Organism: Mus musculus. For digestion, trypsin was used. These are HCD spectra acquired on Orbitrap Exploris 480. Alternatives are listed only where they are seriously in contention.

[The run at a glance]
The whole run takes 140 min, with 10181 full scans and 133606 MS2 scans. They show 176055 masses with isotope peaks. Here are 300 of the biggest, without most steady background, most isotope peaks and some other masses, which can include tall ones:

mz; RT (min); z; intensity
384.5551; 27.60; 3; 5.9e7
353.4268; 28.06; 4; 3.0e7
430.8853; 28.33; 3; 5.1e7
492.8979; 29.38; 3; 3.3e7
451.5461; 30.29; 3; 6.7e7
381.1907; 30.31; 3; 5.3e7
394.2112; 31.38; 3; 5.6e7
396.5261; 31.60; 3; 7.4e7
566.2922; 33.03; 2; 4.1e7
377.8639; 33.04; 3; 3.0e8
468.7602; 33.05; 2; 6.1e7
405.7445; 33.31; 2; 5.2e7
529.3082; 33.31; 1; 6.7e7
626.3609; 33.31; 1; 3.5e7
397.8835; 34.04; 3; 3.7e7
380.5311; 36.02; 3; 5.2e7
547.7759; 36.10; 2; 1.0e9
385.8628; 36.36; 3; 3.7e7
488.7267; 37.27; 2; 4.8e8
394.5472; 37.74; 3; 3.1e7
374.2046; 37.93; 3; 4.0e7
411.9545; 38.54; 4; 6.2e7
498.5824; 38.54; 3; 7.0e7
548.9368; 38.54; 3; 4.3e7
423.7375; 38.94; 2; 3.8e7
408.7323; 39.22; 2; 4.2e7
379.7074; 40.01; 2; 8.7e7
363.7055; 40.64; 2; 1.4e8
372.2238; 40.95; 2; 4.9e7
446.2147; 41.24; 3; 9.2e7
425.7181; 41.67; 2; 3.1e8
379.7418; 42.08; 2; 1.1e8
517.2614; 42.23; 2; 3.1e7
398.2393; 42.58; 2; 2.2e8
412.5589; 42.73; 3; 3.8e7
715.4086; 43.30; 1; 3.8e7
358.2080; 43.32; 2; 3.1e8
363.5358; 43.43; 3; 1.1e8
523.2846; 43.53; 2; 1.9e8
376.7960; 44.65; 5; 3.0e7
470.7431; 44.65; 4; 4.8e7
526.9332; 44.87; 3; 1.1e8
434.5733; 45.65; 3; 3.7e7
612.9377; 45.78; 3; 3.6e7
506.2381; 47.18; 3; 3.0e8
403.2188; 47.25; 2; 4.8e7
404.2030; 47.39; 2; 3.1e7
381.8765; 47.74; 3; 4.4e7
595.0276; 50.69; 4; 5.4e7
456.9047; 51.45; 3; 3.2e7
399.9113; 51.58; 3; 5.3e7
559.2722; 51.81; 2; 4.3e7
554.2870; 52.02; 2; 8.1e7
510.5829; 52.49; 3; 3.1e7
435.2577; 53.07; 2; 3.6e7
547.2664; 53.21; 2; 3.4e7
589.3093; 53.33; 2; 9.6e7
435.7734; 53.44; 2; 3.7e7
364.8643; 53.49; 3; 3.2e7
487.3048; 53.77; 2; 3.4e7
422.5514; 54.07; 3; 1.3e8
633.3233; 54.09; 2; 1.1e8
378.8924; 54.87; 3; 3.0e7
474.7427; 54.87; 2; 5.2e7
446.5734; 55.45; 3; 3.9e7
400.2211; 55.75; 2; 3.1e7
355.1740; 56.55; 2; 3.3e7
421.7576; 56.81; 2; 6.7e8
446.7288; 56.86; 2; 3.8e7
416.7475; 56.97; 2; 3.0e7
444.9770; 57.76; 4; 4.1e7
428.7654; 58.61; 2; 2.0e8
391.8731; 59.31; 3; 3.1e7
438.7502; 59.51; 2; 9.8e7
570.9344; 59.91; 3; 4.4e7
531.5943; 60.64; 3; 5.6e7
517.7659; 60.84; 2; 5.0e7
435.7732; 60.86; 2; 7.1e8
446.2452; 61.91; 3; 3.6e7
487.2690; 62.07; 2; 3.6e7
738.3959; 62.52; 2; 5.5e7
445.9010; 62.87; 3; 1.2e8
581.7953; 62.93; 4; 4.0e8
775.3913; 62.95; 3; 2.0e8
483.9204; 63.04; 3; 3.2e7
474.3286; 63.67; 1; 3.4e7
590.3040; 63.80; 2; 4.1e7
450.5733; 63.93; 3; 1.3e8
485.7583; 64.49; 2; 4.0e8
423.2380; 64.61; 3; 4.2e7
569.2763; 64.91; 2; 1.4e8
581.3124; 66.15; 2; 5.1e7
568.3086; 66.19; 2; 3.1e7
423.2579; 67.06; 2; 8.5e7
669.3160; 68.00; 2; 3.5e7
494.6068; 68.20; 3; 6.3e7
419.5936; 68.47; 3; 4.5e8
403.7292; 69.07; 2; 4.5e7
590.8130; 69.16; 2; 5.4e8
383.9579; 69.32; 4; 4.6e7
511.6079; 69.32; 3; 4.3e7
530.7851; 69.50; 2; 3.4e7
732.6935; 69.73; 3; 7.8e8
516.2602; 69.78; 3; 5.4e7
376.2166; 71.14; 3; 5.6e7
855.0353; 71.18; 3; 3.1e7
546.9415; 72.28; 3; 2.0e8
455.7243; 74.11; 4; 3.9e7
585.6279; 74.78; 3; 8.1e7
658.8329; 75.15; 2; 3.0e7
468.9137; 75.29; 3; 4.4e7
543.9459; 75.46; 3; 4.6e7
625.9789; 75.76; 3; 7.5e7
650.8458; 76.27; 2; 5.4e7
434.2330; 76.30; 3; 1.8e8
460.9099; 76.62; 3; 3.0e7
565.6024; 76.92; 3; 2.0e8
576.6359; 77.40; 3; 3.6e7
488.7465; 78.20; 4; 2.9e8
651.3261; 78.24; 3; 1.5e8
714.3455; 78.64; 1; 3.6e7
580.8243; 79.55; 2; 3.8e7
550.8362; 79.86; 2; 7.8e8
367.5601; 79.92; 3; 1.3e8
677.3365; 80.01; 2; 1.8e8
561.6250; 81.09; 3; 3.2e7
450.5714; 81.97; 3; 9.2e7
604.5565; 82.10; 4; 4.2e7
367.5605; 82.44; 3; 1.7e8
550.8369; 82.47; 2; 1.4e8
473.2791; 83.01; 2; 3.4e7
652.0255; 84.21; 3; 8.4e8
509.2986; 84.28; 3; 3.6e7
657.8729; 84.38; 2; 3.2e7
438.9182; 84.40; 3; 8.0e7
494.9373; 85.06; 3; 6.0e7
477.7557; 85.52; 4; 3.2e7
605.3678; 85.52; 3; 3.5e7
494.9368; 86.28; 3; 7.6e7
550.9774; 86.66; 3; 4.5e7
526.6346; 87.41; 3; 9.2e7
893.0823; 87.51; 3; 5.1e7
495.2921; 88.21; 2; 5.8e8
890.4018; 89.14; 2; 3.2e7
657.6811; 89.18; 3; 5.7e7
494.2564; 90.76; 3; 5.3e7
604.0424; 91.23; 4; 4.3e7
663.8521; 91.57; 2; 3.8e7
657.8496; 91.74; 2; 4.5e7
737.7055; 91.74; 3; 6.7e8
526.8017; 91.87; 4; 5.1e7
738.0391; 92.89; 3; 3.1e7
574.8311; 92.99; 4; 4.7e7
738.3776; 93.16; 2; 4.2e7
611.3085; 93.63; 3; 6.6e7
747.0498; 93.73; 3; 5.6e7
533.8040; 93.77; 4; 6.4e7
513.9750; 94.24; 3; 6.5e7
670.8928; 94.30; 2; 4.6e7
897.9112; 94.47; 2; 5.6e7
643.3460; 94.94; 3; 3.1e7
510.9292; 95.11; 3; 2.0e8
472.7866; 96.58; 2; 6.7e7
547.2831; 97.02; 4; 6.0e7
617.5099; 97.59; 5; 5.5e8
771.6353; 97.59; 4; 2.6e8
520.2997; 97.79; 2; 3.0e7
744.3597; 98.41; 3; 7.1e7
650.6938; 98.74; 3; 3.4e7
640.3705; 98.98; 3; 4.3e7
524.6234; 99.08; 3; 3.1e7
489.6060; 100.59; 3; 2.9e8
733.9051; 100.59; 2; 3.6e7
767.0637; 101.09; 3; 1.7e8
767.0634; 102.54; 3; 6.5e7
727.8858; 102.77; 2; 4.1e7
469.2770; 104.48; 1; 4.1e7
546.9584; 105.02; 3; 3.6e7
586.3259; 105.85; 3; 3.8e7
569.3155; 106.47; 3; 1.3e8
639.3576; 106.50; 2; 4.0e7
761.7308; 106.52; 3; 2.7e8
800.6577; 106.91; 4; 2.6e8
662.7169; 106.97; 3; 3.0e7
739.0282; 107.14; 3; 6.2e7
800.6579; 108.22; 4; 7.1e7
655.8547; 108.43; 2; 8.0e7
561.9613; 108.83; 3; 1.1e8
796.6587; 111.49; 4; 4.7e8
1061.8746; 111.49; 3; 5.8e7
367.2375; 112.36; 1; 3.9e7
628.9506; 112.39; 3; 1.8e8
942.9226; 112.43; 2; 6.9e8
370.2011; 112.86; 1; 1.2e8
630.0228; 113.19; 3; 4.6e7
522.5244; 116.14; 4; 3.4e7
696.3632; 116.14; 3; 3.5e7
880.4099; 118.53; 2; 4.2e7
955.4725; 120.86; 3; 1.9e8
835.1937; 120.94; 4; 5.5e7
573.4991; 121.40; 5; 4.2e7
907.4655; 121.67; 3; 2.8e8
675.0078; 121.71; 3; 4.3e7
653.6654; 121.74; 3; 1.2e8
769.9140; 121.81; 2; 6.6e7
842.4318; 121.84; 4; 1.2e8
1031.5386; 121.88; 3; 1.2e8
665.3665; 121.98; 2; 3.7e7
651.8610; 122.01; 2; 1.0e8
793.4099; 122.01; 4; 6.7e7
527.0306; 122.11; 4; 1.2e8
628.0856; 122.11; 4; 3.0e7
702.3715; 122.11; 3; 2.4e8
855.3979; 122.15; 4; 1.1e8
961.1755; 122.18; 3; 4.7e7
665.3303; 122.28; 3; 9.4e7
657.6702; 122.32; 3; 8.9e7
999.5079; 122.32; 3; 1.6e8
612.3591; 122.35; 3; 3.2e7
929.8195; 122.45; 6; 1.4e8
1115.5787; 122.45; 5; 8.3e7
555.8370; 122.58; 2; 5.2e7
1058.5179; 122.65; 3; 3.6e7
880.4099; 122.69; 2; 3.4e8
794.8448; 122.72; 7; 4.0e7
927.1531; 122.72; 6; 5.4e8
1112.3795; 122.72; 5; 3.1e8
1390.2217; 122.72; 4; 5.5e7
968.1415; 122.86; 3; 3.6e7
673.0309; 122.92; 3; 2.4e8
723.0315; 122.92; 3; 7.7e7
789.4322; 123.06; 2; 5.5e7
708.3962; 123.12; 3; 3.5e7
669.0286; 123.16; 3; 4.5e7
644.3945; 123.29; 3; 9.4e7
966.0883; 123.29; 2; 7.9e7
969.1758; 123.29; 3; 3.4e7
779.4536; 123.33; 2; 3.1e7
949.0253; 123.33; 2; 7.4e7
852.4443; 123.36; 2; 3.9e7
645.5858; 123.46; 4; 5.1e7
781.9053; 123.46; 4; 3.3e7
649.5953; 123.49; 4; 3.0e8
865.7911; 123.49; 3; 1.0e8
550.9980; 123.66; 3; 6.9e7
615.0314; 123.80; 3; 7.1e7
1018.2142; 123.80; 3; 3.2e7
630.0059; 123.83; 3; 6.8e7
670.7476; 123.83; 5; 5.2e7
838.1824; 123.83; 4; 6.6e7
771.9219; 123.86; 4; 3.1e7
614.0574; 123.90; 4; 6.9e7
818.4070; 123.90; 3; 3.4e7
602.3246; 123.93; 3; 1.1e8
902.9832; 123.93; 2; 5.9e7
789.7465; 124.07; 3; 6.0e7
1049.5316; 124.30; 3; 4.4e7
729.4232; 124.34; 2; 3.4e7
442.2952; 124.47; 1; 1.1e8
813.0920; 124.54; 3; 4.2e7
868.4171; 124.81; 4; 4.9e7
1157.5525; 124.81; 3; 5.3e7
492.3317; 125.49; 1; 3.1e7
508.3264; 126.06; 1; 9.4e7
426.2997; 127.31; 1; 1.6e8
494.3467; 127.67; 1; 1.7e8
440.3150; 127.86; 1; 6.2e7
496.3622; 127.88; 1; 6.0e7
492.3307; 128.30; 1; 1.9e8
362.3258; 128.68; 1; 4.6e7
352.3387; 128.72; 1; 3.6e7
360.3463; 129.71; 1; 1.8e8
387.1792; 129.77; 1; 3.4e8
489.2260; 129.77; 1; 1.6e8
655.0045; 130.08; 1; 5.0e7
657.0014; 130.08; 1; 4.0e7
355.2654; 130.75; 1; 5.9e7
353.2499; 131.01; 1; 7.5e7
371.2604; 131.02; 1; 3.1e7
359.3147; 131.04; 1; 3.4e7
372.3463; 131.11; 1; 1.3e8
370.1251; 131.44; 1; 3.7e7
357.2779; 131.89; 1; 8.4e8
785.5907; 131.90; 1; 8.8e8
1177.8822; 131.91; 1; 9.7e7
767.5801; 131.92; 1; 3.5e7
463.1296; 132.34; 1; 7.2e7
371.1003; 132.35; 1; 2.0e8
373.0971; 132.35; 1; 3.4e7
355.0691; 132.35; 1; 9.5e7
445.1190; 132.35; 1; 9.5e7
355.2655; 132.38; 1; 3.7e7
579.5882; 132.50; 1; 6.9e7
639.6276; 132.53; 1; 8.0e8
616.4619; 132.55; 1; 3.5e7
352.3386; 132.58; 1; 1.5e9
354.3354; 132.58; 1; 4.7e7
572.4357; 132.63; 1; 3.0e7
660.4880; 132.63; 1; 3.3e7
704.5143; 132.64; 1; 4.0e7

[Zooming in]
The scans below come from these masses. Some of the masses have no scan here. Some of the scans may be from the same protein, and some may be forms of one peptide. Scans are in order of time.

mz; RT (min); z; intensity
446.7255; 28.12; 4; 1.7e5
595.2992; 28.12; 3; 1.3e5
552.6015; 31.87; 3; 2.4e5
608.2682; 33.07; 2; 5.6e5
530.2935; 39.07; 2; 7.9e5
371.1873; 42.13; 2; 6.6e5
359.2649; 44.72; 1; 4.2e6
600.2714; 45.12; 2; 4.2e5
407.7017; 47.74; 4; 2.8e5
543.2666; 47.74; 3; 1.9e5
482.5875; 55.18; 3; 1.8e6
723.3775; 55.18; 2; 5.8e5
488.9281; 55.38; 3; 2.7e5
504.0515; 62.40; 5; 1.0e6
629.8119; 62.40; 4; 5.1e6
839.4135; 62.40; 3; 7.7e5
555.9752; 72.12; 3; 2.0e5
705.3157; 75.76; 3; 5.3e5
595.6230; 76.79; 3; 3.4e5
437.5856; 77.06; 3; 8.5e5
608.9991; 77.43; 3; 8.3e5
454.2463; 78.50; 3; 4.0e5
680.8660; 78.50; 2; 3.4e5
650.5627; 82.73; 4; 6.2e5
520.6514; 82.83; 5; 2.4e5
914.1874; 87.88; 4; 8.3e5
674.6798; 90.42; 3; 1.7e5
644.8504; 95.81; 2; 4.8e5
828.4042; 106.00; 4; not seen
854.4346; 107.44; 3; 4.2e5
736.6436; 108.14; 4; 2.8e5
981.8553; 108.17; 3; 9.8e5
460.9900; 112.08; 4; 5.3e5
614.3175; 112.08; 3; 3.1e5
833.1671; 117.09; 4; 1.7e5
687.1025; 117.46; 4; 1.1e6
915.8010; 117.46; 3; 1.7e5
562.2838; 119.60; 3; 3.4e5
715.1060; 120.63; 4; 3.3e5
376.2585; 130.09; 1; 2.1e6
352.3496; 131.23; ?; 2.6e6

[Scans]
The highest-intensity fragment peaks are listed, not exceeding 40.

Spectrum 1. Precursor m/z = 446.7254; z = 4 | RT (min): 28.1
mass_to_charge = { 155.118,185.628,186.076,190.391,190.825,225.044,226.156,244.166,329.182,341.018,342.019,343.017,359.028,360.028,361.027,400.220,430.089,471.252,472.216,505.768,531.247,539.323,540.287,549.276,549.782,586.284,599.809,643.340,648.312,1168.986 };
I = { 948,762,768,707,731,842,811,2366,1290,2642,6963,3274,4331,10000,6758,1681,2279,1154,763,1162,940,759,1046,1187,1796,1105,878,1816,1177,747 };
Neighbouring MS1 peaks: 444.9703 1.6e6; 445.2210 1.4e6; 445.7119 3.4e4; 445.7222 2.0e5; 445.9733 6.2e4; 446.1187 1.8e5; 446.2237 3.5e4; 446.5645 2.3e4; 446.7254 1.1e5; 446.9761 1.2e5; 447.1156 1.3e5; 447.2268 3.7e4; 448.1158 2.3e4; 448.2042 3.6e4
What each peak is: [(244.166, "y2 +PK"), (539.323, "y5 +PPT"), (505.768, "y9 2+"), (549.276, "y10 2+ +S"), (599.809, "y11 2+ +T"), (329.182, "b3 +KEA"), (400.220, "b4 +A"), (471.252, "b5 +A"), (586.284, "b6 +D"), (226.156, "y2-H2O"), (648.312, "y12-H2O 2+"), (472.216, "GREE internal")]
Potential peptides:
1. KEAAADTSGREEPPTPK (confident, 99%)

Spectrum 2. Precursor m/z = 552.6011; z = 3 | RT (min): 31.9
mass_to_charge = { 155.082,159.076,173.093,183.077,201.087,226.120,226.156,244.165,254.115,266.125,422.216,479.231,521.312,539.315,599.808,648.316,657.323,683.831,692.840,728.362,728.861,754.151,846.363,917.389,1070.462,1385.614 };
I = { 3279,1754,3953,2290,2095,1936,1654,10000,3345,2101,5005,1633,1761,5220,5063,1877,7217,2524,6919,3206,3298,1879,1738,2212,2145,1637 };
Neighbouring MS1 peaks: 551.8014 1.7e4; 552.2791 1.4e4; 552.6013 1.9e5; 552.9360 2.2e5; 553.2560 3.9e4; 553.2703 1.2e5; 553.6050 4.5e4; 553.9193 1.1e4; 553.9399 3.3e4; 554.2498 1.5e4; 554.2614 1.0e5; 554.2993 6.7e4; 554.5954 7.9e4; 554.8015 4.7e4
Compared with scan 1, this peptide measures about 128.09 Da lighter. Shared peaks include that scan's y2, y5 and y11 2+. Moved by the same mass: that scan's b3 to 201.087 (b2 here).
What each peak is: [(244.165, "y2 +PK"), (539.315, "y5 +PPT"), (599.808, "y11 2+"), (657.323, "y12 2+ +D"), (692.840, "y13 2+ +A"), (728.362, "y14 2+ +A"), (201.087, "b2 +EA"), (226.156, "y2-H2O"), (521.312, "y5-H2O"), (648.316, "y12-H2O 2+"), (683.831, "y13-H2O 2+"), (183.077, "b2-H2O"), (254.115, "b3-H2O"), (173.093, "a2"), (728.861, "y14 2+ iso1")]
Potential peptides:
1. EAAADTSGREEPPTPK (fairly confident, 90%)

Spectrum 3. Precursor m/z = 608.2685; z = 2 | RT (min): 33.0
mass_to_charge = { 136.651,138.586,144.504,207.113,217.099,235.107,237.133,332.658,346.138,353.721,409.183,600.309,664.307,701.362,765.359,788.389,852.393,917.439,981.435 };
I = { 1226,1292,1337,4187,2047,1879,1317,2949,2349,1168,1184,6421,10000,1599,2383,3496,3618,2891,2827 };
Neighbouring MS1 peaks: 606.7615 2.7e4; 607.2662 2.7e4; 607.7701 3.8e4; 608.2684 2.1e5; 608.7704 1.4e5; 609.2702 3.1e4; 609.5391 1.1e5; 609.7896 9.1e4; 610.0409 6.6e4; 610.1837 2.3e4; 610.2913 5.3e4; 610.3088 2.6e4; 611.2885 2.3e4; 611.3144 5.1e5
What each peak is: [(664.307, "y6"), (332.658, "y6 2+"), (765.359, "y7 +T"), (852.393, "y8 +S"), (981.435, "y9 +E"), (235.107, "b2 +FS"), (600.309, "y6-CH4SO"), (701.362, "y7-CH4SO"), (788.389, "y8-CH4SO"), (917.439, "y9-CH4SO"), (217.099, "b2-H2O"), (346.138, "b3-H2O"), (207.113, "a2")]
Potential peptides:
1. FSESTPM[+15.9949]GTSR (fairly confident, 90%)

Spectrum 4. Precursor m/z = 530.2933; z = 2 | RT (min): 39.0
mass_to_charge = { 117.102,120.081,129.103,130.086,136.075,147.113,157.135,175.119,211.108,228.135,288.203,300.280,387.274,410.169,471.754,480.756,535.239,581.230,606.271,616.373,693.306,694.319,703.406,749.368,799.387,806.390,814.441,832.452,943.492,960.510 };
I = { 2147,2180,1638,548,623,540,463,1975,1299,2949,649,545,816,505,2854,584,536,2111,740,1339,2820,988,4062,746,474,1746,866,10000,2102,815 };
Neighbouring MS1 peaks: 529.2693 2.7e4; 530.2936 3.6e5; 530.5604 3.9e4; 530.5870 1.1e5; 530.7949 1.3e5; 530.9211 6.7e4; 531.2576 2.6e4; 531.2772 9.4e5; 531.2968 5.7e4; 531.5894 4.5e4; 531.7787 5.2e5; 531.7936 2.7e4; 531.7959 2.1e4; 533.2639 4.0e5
What each peak is: [(175.119, "y1 +R"), (288.203, "y2 +L"), (387.274, "y3 +V"), (616.373, "y5 +TQ"), (703.406, "y6 +S"), (832.452, "y7 +E"), (960.510, "y8 +Q"), (480.756, "y8 2+"), (228.135, "b2 +VQ"), (814.441, "y7-H2O"), (943.492, "y8-NH3"), (471.754, "y8-H2O 2+"), (211.108, "b2-NH3")]
Potential peptides:
1. VQESTQVLR (confident, 99%)

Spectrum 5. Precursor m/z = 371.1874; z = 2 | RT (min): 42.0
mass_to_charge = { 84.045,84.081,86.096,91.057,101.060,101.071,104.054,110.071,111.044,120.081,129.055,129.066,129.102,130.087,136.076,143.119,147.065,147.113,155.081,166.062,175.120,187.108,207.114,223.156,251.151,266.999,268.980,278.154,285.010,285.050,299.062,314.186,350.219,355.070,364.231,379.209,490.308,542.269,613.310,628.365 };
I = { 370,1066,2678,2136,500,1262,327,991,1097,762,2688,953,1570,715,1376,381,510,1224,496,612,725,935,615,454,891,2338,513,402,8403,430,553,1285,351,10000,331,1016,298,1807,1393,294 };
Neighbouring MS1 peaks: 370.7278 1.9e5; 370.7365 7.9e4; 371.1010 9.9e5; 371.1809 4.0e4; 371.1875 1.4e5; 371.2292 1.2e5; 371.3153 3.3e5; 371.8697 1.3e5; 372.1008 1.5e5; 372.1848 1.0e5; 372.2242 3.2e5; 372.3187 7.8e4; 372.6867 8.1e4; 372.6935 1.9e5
What each peak is: [(175.120, "y1 +R"), (379.209, "y3 +GF"), (542.269, "y4 +Y"), (613.310, "y5 +A"), (129.066, "b2 +GA"), (101.071, "a2"), (120.081, "imm(F)"), (136.076, "imm(Y)")]
Potential peptides:
1. GAAYGFR (confident, 98%)

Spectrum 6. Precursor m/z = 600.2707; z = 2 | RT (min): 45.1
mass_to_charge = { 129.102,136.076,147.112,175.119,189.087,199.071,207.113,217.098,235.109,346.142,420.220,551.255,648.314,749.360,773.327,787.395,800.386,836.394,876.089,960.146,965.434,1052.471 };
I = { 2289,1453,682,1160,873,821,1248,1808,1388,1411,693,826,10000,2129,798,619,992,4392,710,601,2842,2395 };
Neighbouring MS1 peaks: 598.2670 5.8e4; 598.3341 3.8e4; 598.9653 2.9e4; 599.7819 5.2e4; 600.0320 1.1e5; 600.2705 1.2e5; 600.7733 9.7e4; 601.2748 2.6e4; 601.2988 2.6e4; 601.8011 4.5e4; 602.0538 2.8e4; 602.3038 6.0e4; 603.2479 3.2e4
Relative to scan 3, the neutral mass is about 16.00 Da lighter. Shared peaks include scan 3's b2. Shifted by that mass: that scan's y6 to 648.314, y7 to 749.360, y8 to 836.394, y9 to 965.434.
What each peak is: [(175.119, "y1 +R"), (420.220, "y4 +GTS"), (551.255, "y5 +M"), (648.314, "y6 +P"), (749.360, "y7 +T"), (836.394, "y8 +S"), (965.434, "y9 +E"), (1052.471, "y10 +S"), (235.109, "b2 +FS"), (217.098, "b2-H2O"), (346.142, "b3-H2O"), (207.113, "a2"), (189.087, "ST internal")]
Potential peptides:
1. FSESTPMGTSR (confident, 99%)

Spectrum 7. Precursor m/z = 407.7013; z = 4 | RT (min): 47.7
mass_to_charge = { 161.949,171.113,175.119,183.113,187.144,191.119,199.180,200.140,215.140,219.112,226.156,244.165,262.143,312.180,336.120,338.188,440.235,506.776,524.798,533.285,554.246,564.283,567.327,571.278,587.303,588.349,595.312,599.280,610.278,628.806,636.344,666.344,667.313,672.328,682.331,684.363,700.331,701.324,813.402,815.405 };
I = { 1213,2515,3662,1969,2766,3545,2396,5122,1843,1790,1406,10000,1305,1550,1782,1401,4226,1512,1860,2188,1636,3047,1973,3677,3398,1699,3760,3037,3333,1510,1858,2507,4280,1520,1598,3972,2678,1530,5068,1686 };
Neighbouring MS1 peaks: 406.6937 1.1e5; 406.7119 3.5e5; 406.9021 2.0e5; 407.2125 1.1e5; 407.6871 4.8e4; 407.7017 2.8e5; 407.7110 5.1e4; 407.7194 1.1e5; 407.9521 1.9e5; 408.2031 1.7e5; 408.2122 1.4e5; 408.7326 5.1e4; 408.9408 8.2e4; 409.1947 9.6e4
What each peak is: [(175.119, "y1 +R"), (312.180, "y2 +H"), (440.235, "y3 +Q"), (571.278, "y4 +M"), (684.363, "y5 +I"), (813.402, "y6 +E"), (506.776, "y8 2+ +AK"), (338.188, "y8 3+"), (564.283, "y9 2+ +D"), (628.806, "y10 2+ +E"), (672.328, "y11 2+ +S"), (171.113, "b2 +LG"), (815.405, "b9"), (554.246, "y4-NH3"), (200.140, "a3")]
Potential peptides:
1. LGGGSEDAKEIMQHR (confident, 99%)

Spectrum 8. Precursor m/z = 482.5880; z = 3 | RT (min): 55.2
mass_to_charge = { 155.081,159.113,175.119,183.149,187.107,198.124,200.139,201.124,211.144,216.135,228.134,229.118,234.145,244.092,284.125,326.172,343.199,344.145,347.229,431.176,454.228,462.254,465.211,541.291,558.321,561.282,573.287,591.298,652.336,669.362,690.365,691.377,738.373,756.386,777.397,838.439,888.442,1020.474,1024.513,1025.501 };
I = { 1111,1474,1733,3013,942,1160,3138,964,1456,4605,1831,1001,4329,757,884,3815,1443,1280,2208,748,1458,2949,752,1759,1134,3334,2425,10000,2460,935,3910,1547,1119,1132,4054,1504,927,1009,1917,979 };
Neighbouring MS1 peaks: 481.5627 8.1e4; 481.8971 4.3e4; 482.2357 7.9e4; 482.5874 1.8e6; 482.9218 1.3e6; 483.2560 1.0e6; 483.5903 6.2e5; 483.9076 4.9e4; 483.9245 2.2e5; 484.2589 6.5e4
What each peak is: [(234.145, "y2 +SK"), (347.229, "y3 +L"), (462.254, "y4 +D"), (591.298, "y5 +E"), (690.365, "y6 +V"), (777.397, "y7 +S"), (1020.474, "y9 +DQ"), (216.135, "b2 +SK"), (541.291, "b5 +PLD"), (669.362, "b6 +Q"), (756.386, "b7 +S"), (573.287, "y5-H2O"), (888.442, "y8-NH3"), (198.124, "b2-H2O"), (652.336, "b6-NH3"), (326.172, "b6-H2O 2+"), (738.373, "b7-H2O"), (838.439, "b8-NH3"), (159.113, "SV-CO internal"), (183.149, "PL-CO internal"), (187.107, "SV internal"), (201.124, "LS internal"), (211.144, "PL internal"), (229.118, "LD internal"), (244.092, "DQ internal"), (344.145, "VED internal"), (431.176, "SVED internal"), (454.228, "PLDQ internal")]
Potential peptides:
1. SKPLDQSVEDLSK (confident, 99%)

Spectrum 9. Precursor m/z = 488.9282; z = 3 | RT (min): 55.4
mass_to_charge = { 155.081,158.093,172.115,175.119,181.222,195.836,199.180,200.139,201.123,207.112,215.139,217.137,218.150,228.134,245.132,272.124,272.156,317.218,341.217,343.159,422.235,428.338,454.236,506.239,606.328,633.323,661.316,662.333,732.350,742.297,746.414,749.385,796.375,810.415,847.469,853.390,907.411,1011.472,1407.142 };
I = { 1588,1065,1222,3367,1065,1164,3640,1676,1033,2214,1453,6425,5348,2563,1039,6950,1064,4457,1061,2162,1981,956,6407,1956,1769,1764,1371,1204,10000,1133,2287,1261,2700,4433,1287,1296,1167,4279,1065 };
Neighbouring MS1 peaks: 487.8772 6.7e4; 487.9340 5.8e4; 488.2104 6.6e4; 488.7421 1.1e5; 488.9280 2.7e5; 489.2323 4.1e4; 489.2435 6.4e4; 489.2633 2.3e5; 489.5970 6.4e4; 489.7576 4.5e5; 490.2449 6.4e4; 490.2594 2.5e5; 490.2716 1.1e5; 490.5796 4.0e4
What each peak is: [(633.323, "y5"), (796.375, "y6 +Y"), (1011.472, "y8 +SQ"), (506.239, "y8 2+"), (228.134, "b2 +VQ"), (341.217, "b3 +L"), (907.411, "y7-NH3"), (200.139, "a2")]
Potential peptides:
1. VQLLSQYDNEKK (fairly confident, 90%)

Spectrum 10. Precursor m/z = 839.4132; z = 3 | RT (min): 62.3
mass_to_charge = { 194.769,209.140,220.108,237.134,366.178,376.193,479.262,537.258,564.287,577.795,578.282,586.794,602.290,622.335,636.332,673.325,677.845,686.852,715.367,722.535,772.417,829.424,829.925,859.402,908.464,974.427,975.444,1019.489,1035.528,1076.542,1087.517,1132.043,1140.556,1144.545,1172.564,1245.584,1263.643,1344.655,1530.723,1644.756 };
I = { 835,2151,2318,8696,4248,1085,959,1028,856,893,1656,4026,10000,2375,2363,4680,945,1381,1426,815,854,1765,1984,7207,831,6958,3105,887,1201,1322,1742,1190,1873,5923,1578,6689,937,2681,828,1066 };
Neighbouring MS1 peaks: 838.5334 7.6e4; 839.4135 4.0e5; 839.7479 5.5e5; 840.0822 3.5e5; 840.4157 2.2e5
What each peak is: [(376.193, "y3 +SNR"), (602.290, "y5 +PE"), (673.325, "y6 +A"), (859.402, "y7 +W"), (974.427, "y8 +D"), (1087.517, "y9 +I"), (1144.545, "y10 +G"), (1245.584, "y11 +T"), (1344.655, "y12 +V"), (1019.489, "y18 2+"), (1140.556, "y20 2+ +EL"), (237.134, "b2 +VH"), (366.178, "b3 +E"), (479.262, "b4 +L"), (586.794, "b10 2+"), (636.332, "b11 2+ +V"), (686.852, "b12 2+ +T"), (715.367, "b13 2+ +G"), (829.424, "b15 2+ +ID"), (1132.043, "y20-NH3 2+"), (577.795, "b10-H2O 2+"), (578.282, "b10-NH3 2+"), (677.845, "b12-H2O 2+"), (209.140, "a2"), (829.925, "b15 2+ iso1")]
Potential peptides:
1. VHELKEHNGQVTGIDWAPESNR (confident, 99%)

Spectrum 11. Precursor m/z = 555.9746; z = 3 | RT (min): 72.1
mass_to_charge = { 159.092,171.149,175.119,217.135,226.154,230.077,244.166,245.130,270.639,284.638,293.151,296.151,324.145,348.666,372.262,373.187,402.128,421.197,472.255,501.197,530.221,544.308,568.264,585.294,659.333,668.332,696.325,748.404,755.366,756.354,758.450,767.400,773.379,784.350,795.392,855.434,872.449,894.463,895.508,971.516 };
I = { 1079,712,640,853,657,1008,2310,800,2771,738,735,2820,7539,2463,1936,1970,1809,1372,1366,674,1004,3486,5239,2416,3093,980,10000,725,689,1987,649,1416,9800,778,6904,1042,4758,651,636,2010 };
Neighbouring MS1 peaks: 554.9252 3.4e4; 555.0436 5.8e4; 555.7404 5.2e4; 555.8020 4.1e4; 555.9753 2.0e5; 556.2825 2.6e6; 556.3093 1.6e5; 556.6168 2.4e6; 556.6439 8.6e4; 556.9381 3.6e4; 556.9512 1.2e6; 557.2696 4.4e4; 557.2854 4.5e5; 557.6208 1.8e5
What each peak is: [(175.119, "y1 +R"), (758.450, "y6"), (895.508, "y7 +H"), (748.404, "y12 2+")]
Potential peptides:
1. AVEVMIQHVENLKR (fairly confident, 90%)
Probably mixed in: HWPFQVVNDGDKPK [z=3] - y2 244.166, b2 324.145, y3 372.262, b3 421.197, y5 544.308, b4 568.264, y6 659.333, b5 696.325, y7 773.379, b6 795.392, y8 872.449, b7 894.463, y9 971.516

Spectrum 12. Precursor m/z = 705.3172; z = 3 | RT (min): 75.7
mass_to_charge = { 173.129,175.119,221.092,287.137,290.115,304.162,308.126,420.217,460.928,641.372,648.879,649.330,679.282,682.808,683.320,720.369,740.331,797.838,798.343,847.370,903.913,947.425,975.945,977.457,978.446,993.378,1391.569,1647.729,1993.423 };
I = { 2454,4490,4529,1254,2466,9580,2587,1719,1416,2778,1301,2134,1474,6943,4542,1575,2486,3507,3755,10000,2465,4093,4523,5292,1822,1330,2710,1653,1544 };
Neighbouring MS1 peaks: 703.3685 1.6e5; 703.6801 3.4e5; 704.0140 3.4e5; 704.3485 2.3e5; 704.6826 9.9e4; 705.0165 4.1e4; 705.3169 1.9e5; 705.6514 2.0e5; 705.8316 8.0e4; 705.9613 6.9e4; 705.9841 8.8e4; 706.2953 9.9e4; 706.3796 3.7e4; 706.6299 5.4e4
What each peak is: [(175.119, "y1 +R"), (304.162, "y2 +E"), (679.282, "y5 +EMD"), (682.808, "y11 2+"), (740.331, "y12 2+ +D"), (797.838, "y13 2+ +D"), (847.370, "y14 2+ +V"), (903.913, "y15 2+ +I"), (947.425, "y16 2+ +S"), (975.945, "y17 2+ +G"), (221.092, "b2 +YG"), (308.126, "b3 +S"), (287.137, "y2-NH3"), (290.115, "b3-H2O"), (798.343, "y13 2+ iso1")]
Potential peptides:
1. YGSIVDDERLSAEEMDER (confident, 99%)

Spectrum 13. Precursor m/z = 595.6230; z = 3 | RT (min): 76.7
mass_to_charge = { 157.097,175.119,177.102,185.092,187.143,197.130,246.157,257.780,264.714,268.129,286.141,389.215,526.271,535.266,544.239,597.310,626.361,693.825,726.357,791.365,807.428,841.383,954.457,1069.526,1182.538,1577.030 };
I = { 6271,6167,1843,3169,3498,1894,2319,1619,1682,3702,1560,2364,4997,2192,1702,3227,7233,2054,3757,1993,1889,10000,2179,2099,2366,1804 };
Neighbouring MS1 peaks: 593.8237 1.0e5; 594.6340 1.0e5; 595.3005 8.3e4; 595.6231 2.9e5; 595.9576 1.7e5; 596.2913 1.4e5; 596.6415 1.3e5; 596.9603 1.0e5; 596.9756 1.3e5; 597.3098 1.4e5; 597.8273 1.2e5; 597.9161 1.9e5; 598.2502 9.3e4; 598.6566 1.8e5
What each peak is: [(175.119, "y1 +R"), (389.215, "y3 +VD"), (526.271, "y4 +H"), (597.310, "y5 +A"), (726.357, "y6 +E"), (841.383, "y7 +D"), (954.457, "y8 +L"), (1182.538, "y10 +NN"), (693.825, "y12 2+ +GF"), (185.092, "b2 +SP"), (286.141, "b3 +T"), (268.129, "b3-H2O"), (157.097, "a2")]
Potential peptides:
1. SPTIGFNNLDEAHVDR (confident, 99%)

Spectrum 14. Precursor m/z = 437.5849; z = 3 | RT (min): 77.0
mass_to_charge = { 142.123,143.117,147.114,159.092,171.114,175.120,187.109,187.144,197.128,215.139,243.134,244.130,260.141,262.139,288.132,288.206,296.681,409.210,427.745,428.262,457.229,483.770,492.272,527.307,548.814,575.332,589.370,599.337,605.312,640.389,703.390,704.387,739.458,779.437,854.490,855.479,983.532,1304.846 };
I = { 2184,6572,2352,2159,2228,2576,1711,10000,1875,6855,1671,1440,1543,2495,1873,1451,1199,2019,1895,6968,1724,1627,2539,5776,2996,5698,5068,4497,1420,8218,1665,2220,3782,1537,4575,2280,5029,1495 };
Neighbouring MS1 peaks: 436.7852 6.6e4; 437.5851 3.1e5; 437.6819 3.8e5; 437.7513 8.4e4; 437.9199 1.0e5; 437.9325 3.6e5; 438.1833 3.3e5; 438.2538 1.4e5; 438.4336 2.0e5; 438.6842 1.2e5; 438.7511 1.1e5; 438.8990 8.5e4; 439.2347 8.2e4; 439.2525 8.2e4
What each peak is: [(147.114, "y1 +K"), (527.307, "y4 +SHR"), (640.389, "y5 +I"), (739.458, "y6 +V"), (854.490, "y7 +D"), (427.745, "y7 2+"), (983.532, "y8 +E"), (492.272, "y8 2+"), (548.814, "y9 2+ +L"), (599.337, "y10 2+ +T"), (215.139, "b2 +IT"), (197.128, "b2-H2O"), (187.144, "a2"), (243.134, "LE internal"), (457.229, "LEDV internal")]
Potential peptides:
1. ITLEDVISHRK (confident, 99%)

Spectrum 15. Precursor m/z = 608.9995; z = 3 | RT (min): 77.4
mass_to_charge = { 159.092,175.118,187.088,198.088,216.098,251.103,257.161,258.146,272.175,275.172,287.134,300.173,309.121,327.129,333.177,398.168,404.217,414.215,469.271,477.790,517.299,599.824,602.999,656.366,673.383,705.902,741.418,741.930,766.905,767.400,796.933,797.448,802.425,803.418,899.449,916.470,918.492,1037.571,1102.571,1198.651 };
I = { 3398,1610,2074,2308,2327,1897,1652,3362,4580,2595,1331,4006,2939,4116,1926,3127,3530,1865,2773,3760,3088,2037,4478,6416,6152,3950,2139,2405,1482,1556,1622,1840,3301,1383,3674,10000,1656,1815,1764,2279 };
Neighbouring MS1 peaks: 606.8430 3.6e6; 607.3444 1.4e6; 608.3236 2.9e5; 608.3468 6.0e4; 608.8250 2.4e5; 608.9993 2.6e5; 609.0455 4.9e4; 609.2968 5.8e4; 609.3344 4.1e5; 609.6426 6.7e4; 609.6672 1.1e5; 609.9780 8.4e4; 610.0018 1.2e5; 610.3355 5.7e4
What each peak is: [(275.172, "y2 +QK"), (404.217, "y3 +E"), (517.299, "y4 +L"), (477.790, "y8 2+"), (1198.651, "y10 +ED"), (599.824, "y10 2+"), (656.366, "y11 2+ +I"), (705.902, "y12 2+ +V"), (741.418, "y13 2+ +A"), (216.098, "b2 +QS"), (257.161, "y2-H2O"), (258.146, "y2-NH3"), (469.271, "y8-NH3 2+"), (796.933, "y14-NH3 2+"), (198.088, "b2-H2O"), (327.129, "b3-NH3"), (398.168, "b4-NH3"), (766.905, "b14-H2O 2+"), (767.400, "b14-NH3 2+"), (602.999, "precursor-H2O 3+"), (287.134, "SQA internal")]
Potential peptides:
1. QSQAVIEDARLPLEQK (confident, 99%)

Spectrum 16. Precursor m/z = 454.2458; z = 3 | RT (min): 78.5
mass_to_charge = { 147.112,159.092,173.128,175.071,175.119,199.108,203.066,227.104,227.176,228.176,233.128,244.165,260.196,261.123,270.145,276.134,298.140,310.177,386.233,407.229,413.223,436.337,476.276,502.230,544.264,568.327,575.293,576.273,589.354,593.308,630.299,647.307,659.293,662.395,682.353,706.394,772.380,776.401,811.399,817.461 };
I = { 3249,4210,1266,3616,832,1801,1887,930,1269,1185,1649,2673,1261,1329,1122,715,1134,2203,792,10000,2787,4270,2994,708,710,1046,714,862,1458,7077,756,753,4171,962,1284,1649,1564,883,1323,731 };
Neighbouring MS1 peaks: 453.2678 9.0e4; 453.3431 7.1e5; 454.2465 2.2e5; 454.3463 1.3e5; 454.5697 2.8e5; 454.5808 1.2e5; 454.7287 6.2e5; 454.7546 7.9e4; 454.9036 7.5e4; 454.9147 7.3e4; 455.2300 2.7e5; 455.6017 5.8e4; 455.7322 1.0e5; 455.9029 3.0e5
What each peak is: [(147.112, "y1 +K"), (260.196, "y2 +L"), (476.276, "y4 +SE"), (589.354, "y5 +I"), (817.461, "y7 +DL"), (413.223, "b3 +RQQ"), (544.264, "b4 +M"), (659.293, "b5 +D"), (772.380, "b6 +L")]
Potential peptides:
1. RQQMDLISELK (confident, 99%)

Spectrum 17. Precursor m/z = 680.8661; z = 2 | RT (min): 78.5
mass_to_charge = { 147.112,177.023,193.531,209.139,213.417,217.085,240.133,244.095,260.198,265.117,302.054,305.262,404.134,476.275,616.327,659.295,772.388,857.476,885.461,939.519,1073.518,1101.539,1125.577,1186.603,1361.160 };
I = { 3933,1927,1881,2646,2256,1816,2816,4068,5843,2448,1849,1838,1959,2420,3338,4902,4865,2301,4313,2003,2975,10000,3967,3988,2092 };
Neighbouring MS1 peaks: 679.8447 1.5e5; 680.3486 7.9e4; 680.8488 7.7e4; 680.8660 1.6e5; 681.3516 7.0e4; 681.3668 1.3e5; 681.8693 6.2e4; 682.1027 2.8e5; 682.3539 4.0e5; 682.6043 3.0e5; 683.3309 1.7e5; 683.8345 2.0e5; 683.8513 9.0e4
The same neutral mass as scan 16, at another charge and at about the same time. The peaks in common include scan 16's b5, b6, y1, y2 and y4.
What each peak is: [(147.112, "y1 +K"), (260.198, "y2 +L"), (476.275, "y4 +SE"), (659.295, "b5"), (772.388, "b6 +L"), (885.461, "b7 +I"), (1101.539, "b9 +SE"), (1186.603, "y10-H2O")]
Potential peptides:
1. RQQMDLISELK (confident, 99%)

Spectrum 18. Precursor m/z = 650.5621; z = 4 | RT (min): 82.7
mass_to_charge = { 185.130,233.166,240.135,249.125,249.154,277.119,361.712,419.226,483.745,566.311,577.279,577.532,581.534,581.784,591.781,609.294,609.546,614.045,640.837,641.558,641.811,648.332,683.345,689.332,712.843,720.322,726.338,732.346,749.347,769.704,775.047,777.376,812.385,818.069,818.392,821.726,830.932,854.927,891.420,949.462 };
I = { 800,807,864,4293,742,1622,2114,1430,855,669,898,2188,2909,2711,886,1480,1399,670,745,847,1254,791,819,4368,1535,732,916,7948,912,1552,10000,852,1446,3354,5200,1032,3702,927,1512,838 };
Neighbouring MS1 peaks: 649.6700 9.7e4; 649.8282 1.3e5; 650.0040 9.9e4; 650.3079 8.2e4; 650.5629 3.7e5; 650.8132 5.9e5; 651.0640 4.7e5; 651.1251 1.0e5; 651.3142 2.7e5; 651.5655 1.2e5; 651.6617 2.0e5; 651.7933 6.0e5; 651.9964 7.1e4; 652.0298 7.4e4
What each peak is: [(566.311, "y4"), (361.712, "y5 2+ +R"), (419.226, "y6 2+ +D"), (483.745, "y7 2+ +E"), (591.781, "y9 2+ +SE"), (648.332, "y10 2+ +L"), (712.843, "y11 2+ +E"), (777.376, "y12 2+ +E"), (891.420, "y14 2+ +PM"), (689.332, "y16 3+ +QR"), (732.346, "y17 3+ +E"), (775.047, "y18 3+ +K"), (581.534, "y18 4+"), (818.069, "y19 3+ +E"), (277.119, "b2 +FE"), (949.462, "y7-NH3"), (249.125, "a2"), (581.784, "y18 4+ iso1")]
Potential peptides:
1. FEKEQRPMEELSEEDRFMLR (confident, 99%)

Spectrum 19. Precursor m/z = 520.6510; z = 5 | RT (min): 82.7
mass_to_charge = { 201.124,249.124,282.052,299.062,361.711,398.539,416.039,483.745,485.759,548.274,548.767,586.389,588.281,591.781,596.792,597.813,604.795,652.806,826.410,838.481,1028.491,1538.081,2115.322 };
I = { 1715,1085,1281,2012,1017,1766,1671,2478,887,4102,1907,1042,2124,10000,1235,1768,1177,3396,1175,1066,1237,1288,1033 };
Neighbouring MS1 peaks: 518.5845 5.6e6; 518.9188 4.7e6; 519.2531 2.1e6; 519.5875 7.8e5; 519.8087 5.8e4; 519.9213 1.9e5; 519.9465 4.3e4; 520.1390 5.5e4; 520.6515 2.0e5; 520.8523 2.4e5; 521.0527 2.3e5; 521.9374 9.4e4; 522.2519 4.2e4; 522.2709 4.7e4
The same neutral mass as scan 18, in a different charge state and at about the same time. The peaks in common include scan 18's y5 2+, y7 2+ and y9 2+.
What each peak is: [(361.711, "y5 2+"), (483.745, "y7 2+ +ED"), (548.274, "y8 2+ +E"), (591.781, "y9 2+ +S"), (588.281, "b9 2+"), (652.806, "b10 2+ +E"), (1028.491, "b8-H2O"), (249.124, "a2"), (201.124, "LS internal")]
Potential peptides:
1. FEKEQRPMEELSEEDRFMLR (fairly confident, 90%)

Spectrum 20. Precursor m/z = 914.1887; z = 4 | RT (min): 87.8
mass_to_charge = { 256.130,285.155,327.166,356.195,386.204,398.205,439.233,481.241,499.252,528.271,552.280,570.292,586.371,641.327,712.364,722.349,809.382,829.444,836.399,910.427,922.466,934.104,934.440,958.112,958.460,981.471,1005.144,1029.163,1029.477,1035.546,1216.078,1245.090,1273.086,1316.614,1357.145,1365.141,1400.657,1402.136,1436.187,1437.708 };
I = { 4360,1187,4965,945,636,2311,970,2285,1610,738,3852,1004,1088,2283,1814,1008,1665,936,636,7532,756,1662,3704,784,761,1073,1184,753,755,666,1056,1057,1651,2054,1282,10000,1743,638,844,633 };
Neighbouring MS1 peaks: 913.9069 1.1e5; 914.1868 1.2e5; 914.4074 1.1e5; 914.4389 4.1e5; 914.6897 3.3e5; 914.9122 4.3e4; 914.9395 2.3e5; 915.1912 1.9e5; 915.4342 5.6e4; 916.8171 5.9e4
What each peak is: [(586.371, "y5"), (1216.078, "y22 2+"), (1273.086, "y24 2+ +GG"), (1316.614, "y25 2+ +S"), (1365.141, "y26 2+ +P"), (910.427, "y26 3+"), (1400.657, "y27 2+ +A"), (934.104, "y27 3+"), (1436.187, "y28 2+ +A"), (981.471, "y29 3+ +A"), (1005.144, "y30 3+ +A"), (256.130, "b3 +[+42.0106]-AAA"), (327.166, "b4 +A"), (398.205, "b5 +A"), (499.252, "b6 +T"), (570.292, "b7 +A"), (641.327, "b8 +A"), (712.364, "b9 +A"), (481.241, "b6-H2O"), (552.280, "b7-H2O"), (285.155, "AAAA internal"), (934.440, "y27 3+ iso1")]
Potential peptides:
1. [+42.0106]-AAAAATAAAAAAPSGGGGGGEEERLEEKSEDQDLQGLR (fairly confident, 90%)

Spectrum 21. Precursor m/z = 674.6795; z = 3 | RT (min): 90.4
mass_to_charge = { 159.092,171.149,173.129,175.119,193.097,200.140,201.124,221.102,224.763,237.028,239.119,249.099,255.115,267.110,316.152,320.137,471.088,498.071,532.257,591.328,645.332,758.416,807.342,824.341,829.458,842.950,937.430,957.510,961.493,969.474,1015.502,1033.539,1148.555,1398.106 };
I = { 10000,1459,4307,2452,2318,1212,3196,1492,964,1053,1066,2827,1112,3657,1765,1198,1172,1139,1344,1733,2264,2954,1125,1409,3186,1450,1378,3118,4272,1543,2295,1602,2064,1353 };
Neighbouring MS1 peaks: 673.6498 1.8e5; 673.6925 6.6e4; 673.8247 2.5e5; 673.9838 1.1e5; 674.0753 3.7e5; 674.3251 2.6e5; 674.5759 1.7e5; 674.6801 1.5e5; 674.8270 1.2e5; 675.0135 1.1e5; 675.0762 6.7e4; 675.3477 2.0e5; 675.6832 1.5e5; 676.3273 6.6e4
What each peak is: [(175.119, "y1 +R"), (645.332, "y5"), (758.416, "y6 +L"), (829.458, "y7 +A"), (957.510, "y8 +Q"), (842.950, "y14 2+"), (267.110, "b2 +EH"), (824.341, "b7"), (937.430, "b8 +L"), (249.099, "b2-H2O"), (320.137, "b3-H2O")]
Potential peptides:
1. EHAELEDLKQALLQNDR (confident, 99%)

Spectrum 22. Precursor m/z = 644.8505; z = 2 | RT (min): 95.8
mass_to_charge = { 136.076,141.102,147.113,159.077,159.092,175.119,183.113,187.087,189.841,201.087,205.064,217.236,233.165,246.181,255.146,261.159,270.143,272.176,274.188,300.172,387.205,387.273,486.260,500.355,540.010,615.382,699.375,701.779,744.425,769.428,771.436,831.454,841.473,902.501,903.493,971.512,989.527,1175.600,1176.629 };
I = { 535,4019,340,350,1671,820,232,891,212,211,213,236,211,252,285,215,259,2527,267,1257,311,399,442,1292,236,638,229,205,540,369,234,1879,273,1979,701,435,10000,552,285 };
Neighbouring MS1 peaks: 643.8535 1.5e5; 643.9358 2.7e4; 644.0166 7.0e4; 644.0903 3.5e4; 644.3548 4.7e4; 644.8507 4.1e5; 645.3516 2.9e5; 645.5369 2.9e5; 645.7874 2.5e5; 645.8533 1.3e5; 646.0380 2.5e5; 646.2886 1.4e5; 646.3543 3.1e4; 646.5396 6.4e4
What each peak is: [(175.119, "y1 +R"), (274.188, "y2 +V"), (387.273, "y3 +L"), (500.355, "y4 +L"), (615.382, "y5 +D"), (744.425, "y6 +E"), (831.454, "y7 +S"), (902.501, "y8 +A"), (989.527, "y9 +S"), (1175.600, "y10 +W"), (300.172, "b2 +LW"), (387.205, "b3 +S"), (971.512, "y9-H2O"), (486.260, "y9-H2O 2+"), (272.176, "a2"), (159.077, "SA internal"), (159.092, "imm(W)")]
Potential peptides:
1. LWSASEDLLVR (confident, 99%)

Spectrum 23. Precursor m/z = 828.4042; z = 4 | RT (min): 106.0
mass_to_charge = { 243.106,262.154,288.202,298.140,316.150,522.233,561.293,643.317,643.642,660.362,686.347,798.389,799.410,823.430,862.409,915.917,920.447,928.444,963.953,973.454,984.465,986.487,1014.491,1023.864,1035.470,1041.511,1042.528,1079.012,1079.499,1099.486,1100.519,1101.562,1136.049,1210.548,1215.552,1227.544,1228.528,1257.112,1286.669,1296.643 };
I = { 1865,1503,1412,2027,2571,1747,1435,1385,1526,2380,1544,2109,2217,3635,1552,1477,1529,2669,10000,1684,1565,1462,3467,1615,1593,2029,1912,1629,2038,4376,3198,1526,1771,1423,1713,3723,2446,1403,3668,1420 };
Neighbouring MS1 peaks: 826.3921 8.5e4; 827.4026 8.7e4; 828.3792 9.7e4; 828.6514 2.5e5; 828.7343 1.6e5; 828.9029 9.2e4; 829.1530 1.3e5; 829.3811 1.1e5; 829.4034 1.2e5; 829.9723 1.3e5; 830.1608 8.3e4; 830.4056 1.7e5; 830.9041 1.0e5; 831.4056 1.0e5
What each peak is: [(262.154, "y2 +SR"), (522.233, "y4 +ME"), (973.454, "y8"), (963.953, "y17 2+"), (1014.491, "y18 2+ +T"), (1079.012, "y19 2+ +E"), (243.106, "b2 +NQ"), (799.410, "b8"), (928.444, "b9 +E"), (1041.511, "b10 +I")]
Potential peptides:
1. NQPGSTLTEILETPATGQQELEHAKDMESR (fairly confident, 90%)

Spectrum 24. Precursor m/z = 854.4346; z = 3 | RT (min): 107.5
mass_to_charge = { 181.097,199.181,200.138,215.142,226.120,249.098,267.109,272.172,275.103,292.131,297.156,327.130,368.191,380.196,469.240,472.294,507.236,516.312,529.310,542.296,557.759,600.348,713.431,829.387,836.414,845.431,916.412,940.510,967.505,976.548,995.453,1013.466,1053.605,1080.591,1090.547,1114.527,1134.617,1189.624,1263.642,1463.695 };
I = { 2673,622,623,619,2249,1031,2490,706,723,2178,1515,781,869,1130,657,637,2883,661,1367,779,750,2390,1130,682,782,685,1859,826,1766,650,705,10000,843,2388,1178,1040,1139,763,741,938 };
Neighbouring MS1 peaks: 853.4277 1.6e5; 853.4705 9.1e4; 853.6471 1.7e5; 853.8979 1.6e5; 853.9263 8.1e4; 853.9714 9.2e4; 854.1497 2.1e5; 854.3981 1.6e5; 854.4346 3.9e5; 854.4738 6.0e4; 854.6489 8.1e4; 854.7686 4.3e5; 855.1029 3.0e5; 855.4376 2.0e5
What each peak is: [(272.172, "y2 +PR"), (829.387, "y8"), (916.412, "y9 +S"), (1013.466, "y10 +P"), (507.236, "y10 2+"), (1114.527, "y11 +T"), (557.759, "y11 2+"), (327.130, "b4"), (967.505, "b10"), (1080.591, "b11 +L"), (995.453, "y10-H2O"), (1463.695, "y16-H2O"), (845.431, "y18-H2O 2+"), (836.414, "b9-H2O"), (226.120, "PGA internal"), (297.156, "QAP internal"), (368.191, "AQAP internal"), (469.240, "PGAAAT internal")]
Potential peptides:
1. GPGDVVSIEILPGAAATPSGDDAQAPR (fairly confident, 90%)

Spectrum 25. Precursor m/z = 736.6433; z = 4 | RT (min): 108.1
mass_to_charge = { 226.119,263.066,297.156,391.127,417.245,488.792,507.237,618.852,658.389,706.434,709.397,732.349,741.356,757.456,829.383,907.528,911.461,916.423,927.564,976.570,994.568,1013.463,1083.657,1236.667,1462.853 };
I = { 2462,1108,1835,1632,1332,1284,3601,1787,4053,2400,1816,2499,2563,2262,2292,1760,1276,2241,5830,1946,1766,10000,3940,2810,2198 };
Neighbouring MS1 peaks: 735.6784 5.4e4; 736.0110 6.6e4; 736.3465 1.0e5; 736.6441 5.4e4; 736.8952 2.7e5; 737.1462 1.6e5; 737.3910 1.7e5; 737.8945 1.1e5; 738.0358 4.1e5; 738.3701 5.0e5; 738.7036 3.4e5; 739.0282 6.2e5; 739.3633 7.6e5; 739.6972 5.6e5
Relative to scan 24, the neutral mass is about 382.26 Da heavier. The peaks in common include that scan's y8, y9, y10 and y10 2+. Moved by the same mass: that scan's b4 to 709.397 (b7 here), b11 to 1462.853 (b14 here).
What each peak is: [(829.383, "y8"), (916.423, "y9 +S"), (1013.463, "y10 +P"), (507.237, "y10 2+"), (741.356, "y16 2+"), (709.397, "b7"), (907.528, "b9 +VV"), (994.568, "b10 +S"), (618.852, "b12 2+ +IE"), (1462.853, "b14 +IL"), (732.349, "y16-H2O 2+"), (976.570, "b10-H2O"), (226.119, "PGA internal"), (297.156, "QAP internal")]
Potential peptides:
1. ILRGPGDVVSIEILPGAAATPSGDDAQAPR (fairly confident, 90%)

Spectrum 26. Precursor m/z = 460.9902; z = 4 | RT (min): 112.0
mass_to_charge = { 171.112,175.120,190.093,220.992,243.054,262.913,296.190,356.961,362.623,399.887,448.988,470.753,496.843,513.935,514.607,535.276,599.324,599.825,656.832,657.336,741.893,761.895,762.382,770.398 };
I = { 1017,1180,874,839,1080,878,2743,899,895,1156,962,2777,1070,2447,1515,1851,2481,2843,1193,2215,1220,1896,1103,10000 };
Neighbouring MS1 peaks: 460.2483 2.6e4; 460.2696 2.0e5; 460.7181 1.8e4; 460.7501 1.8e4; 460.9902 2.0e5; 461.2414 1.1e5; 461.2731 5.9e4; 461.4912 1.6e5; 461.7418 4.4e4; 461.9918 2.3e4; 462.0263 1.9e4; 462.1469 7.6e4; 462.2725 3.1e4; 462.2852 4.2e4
What each peak is: [(175.120, "y1 +R"), (296.190, "y4 2+ +IFR"), (470.753, "y7 2+ +FSD"), (535.276, "y8 2+ +E"), (599.324, "y9 2+ +K"), (399.887, "y9 3+"), (656.832, "y10 2+ +D"), (741.893, "y12 2+ +GL"), (770.398, "y13 2+ +G"), (513.935, "y13 3+"), (761.895, "y13-NH3 2+"), (171.112, "GI internal"), (599.825, "y9 2+ iso1")]
Potential peptides:
1. MGIGGLDKEFSDIFRR (confident, 99%)

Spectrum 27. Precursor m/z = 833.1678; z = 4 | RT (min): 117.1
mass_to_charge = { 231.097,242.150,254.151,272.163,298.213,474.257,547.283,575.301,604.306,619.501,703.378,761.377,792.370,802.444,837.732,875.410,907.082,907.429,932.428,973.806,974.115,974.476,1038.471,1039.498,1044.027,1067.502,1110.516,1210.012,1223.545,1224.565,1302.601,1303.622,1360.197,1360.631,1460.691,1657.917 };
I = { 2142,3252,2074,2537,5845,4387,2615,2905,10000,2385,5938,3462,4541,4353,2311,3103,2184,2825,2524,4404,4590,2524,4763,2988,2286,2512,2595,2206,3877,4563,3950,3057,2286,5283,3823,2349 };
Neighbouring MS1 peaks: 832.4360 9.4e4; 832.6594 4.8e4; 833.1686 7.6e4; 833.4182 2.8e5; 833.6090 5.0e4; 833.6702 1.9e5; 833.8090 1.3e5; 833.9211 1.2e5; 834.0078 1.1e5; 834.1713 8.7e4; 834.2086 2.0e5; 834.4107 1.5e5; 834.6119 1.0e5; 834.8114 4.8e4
What each peak is: [(474.257, "y4"), (575.301, "y5 +T"), (761.377, "y7 +GE"), (875.410, "y8 +N"), (1038.471, "y9 +Y"), (1223.545, "y11 +NA"), (1302.601, "y23 2+"), (907.082, "y24 3+ +D"), (973.806, "y26 3+ +SI"), (298.213, "b3 +LIA")]
Potential peptides:
1. LIALSIDSVEDHLAWSKDINAYNGETPTEK (fairly confident, 90%)

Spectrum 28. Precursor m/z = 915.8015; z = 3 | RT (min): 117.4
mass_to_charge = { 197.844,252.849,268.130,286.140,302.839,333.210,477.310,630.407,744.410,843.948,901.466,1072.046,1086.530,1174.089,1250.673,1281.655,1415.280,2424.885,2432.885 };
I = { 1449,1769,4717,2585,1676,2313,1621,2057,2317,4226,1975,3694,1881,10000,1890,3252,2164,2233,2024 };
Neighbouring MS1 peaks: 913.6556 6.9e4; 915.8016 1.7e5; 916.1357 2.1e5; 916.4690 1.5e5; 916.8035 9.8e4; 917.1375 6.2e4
What each peak is: [(333.210, "y3 +SVK"), (630.407, "y6 +ALL"), (1250.673, "y11"), (843.948, "y15 2+"), (901.466, "y16 2+ +D"), (1072.046, "y19 2+ +NNL"), (1174.089, "y21 2+ +GF"), (286.140, "b3 +SPT"), (268.130, "b3-H2O")]
Potential peptides:
1. SPTIGFNNLDEAHVDRYADALLSVK (fairly confident, 90%)

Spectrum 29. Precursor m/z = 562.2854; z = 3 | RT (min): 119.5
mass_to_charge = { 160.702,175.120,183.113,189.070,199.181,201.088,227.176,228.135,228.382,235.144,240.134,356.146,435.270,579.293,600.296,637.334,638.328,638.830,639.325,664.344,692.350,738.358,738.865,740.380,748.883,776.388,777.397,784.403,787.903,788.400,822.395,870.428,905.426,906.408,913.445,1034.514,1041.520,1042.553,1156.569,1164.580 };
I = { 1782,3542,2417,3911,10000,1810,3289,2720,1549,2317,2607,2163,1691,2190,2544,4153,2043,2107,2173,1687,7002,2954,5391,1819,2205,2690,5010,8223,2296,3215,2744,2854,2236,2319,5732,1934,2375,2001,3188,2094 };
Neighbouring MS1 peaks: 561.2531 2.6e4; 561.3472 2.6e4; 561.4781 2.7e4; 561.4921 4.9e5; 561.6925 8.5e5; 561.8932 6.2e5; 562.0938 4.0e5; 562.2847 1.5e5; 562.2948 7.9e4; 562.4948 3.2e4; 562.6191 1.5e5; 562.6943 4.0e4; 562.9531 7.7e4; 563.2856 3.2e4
What each peak is: [(175.120, "y1 +R"), (435.270, "y3 +IF"), (637.334, "y5 +SD"), (784.403, "y6 +F"), (913.445, "y7 +E"), (1041.520, "y8 +K"), (1156.569, "y9 +D"), (692.350, "y12 2+ +GGL"), (748.883, "y13 2+ +I"), (777.397, "y14 2+ +G"), (189.070, "b2 +MG"), (740.380, "y13-NH3 2+"), (228.135, "GIG internal")]
Potential peptides:
1. MGIGGLDKEFSDIFR (confident, 99%)

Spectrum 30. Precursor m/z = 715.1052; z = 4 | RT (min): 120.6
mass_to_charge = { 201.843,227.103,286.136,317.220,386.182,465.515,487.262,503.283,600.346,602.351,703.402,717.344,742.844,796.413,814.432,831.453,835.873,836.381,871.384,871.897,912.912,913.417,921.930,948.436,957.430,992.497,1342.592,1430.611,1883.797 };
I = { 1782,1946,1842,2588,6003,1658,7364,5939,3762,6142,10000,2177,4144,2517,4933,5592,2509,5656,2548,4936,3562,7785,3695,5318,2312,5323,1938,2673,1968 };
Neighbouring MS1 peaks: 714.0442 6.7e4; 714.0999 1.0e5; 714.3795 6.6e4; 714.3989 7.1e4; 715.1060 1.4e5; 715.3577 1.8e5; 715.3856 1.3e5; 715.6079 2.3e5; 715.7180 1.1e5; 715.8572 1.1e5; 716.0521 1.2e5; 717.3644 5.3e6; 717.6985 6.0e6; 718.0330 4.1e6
What each peak is: [(317.220, "y3 +GLK"), (503.283, "y5 +AD"), (602.351, "y6 +V"), (703.402, "y7 +T"), (831.453, "y8 +Q"), (386.182, "b3 +TFH"), (742.844, "b12 2+"), (835.873, "b13 2+ +W"), (871.384, "b14 2+ +A"), (921.930, "b15 2+ +T"), (957.430, "b16 2+ +A"), (814.432, "y8-NH3"), (912.912, "b15-H2O 2+"), (913.417, "b15-NH3 2+"), (948.436, "b16-H2O 2+"), (227.103, "PE internal")]
Potential peptides:
1. TFHVETPEEREEWATAIQTVADGLK (fairly confident, 90%)

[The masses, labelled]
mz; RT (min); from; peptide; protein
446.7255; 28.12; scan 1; KEAAADTSGREEPPTPK; Fmnl1
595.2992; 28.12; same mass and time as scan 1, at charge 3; KEAAADTSGREEPPTPK; Fmnl1
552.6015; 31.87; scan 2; EAAADTSGREEPPTPK; Fmnl1
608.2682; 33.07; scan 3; FSESTPM[+15.9949]GTSR; Fmnl1
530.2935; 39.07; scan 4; VQESTQVLR; Fmnl1 (or a close relative)
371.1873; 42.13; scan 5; GAAYGFR; Fmnl1
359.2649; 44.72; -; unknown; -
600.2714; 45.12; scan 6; FSESTPMGTSR; Fmnl1
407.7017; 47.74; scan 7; LGGGSEDAKEIMQHR; Akt1
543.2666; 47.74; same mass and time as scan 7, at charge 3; LGGGSEDAKEIMQHR; Akt1
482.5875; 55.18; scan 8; SKPLDQSVEDLSK; Fmnl1
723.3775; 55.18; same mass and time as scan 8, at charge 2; SKPLDQSVEDLSK; Fmnl1
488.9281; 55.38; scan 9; VQLLSQYDNEKK; Fmnl1
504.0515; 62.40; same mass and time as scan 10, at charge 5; VHELKEHNGQVTGIDWAPESNR; Arpc1b
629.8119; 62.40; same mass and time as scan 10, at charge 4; VHELKEHNGQVTGIDWAPESNR; Arpc1b
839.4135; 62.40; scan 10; VHELKEHNGQVTGIDWAPESNR; Arpc1b
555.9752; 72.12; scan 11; AVEVMIQHVENLKR; Irag2
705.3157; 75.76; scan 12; YGSIVDDERLSAEEMDER; Iqgap2
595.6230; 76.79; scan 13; SPTIGFNNLDEAHVDR; Iqgap2
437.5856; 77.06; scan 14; ITLEDVISHRK; Iqgap2
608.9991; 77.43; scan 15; QSQAVIEDARLPLEQK; Iqgap2
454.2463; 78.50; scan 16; RQQMDLISELK; Fmnl1
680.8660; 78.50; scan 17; RQQMDLISELK; Fmnl1
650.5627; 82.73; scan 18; FEKEQRPMEELSEEDRFMLR; Fmnl1
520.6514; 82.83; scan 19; FEKEQRPMEELSEEDRFMLR; Fmnl1
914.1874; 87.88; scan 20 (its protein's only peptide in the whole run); [+42.0106]-AAAAATAAAAAAPSGGGGGGEEERLEEKSEDQDLQGLR; Mecp2 (or a close relative) (rests on one peptide)
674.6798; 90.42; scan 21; EHAELEDLKQALLQNDR; Irag2
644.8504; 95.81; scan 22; LWSASEDLLVR; Iqgap2
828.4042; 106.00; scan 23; NQPGSTLTEILETPATGQQELEHAKDMESR; Iqgap2
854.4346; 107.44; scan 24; GPGDVVSIEILPGAAATPSGDDAQAPR; Fmnl1
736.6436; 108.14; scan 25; ILRGPGDVVSIEILPGAAATPSGDDAQAPR; Fmnl1
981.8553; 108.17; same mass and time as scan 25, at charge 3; ILRGPGDVVSIEILPGAAATPSGDDAQAPR; Fmnl1
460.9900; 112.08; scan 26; MGIGGLDKEFSDIFRR; Nsf
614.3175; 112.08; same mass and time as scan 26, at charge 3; MGIGGLDKEFSDIFRR; Nsf
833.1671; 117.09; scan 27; LIALSIDSVEDHLAWSKDINAYNGETPTEK; Prdx6
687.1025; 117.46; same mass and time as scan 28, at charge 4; SPTIGFNNLDEAHVDRYADALLSVK; Iqgap2
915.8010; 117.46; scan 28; SPTIGFNNLDEAHVDRYADALLSVK; Iqgap2
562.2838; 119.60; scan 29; MGIGGLDKEFSDIFR; Nsf
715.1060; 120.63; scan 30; TFHVETPEEREEWATAIQTVADGLK; Akt1
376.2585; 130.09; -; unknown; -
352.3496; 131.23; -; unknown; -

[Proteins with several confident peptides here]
- Scans 1, 2, 3, 4, 5, 6, 8, 9, 16, 17, 18, 19, 24 and 25: 11 peptides of Formin-like protein 1 (Fmnl1, Q9JL26). These scans cover residues 53-64, 114-122, 178-190, 446-456, 490-519, 763-782, 849-855, 1004-1020 and 1027-1037 of its 1094 residues. 1 of the peptides could also come from a close relative.
- Scans 7 and 30: 2 peptides of RAC-alpha serine/threonine-protein kinase (Akt1, P31750). These scans cover residues 87-111 and 392-406 of its 480 residues.
- Scans 11 and 21: 2 peptides of Inositol 1,4,5-triphosphate receptor associated 2 (Irag2, Q60664). These scans cover residues 294-307 and 312-328 of its 539 residues.
- Scans 12, 13, 14, 15, 22, 23 and 28: 7 peptides of Ras GTPase-activating-like protein IQGAP2 (Iqgap2, Q3UQ44). These scans cover residues 14-31, 396-420, 656-666, 840-850, 1313-1342 and 1355-1370 of its 1575 residues.
- Scans 26 and 29: 2 peptides of Vesicle-fusing ATPase (Nsf, P46460). These scans cover residues 218-233 of its 744 residues.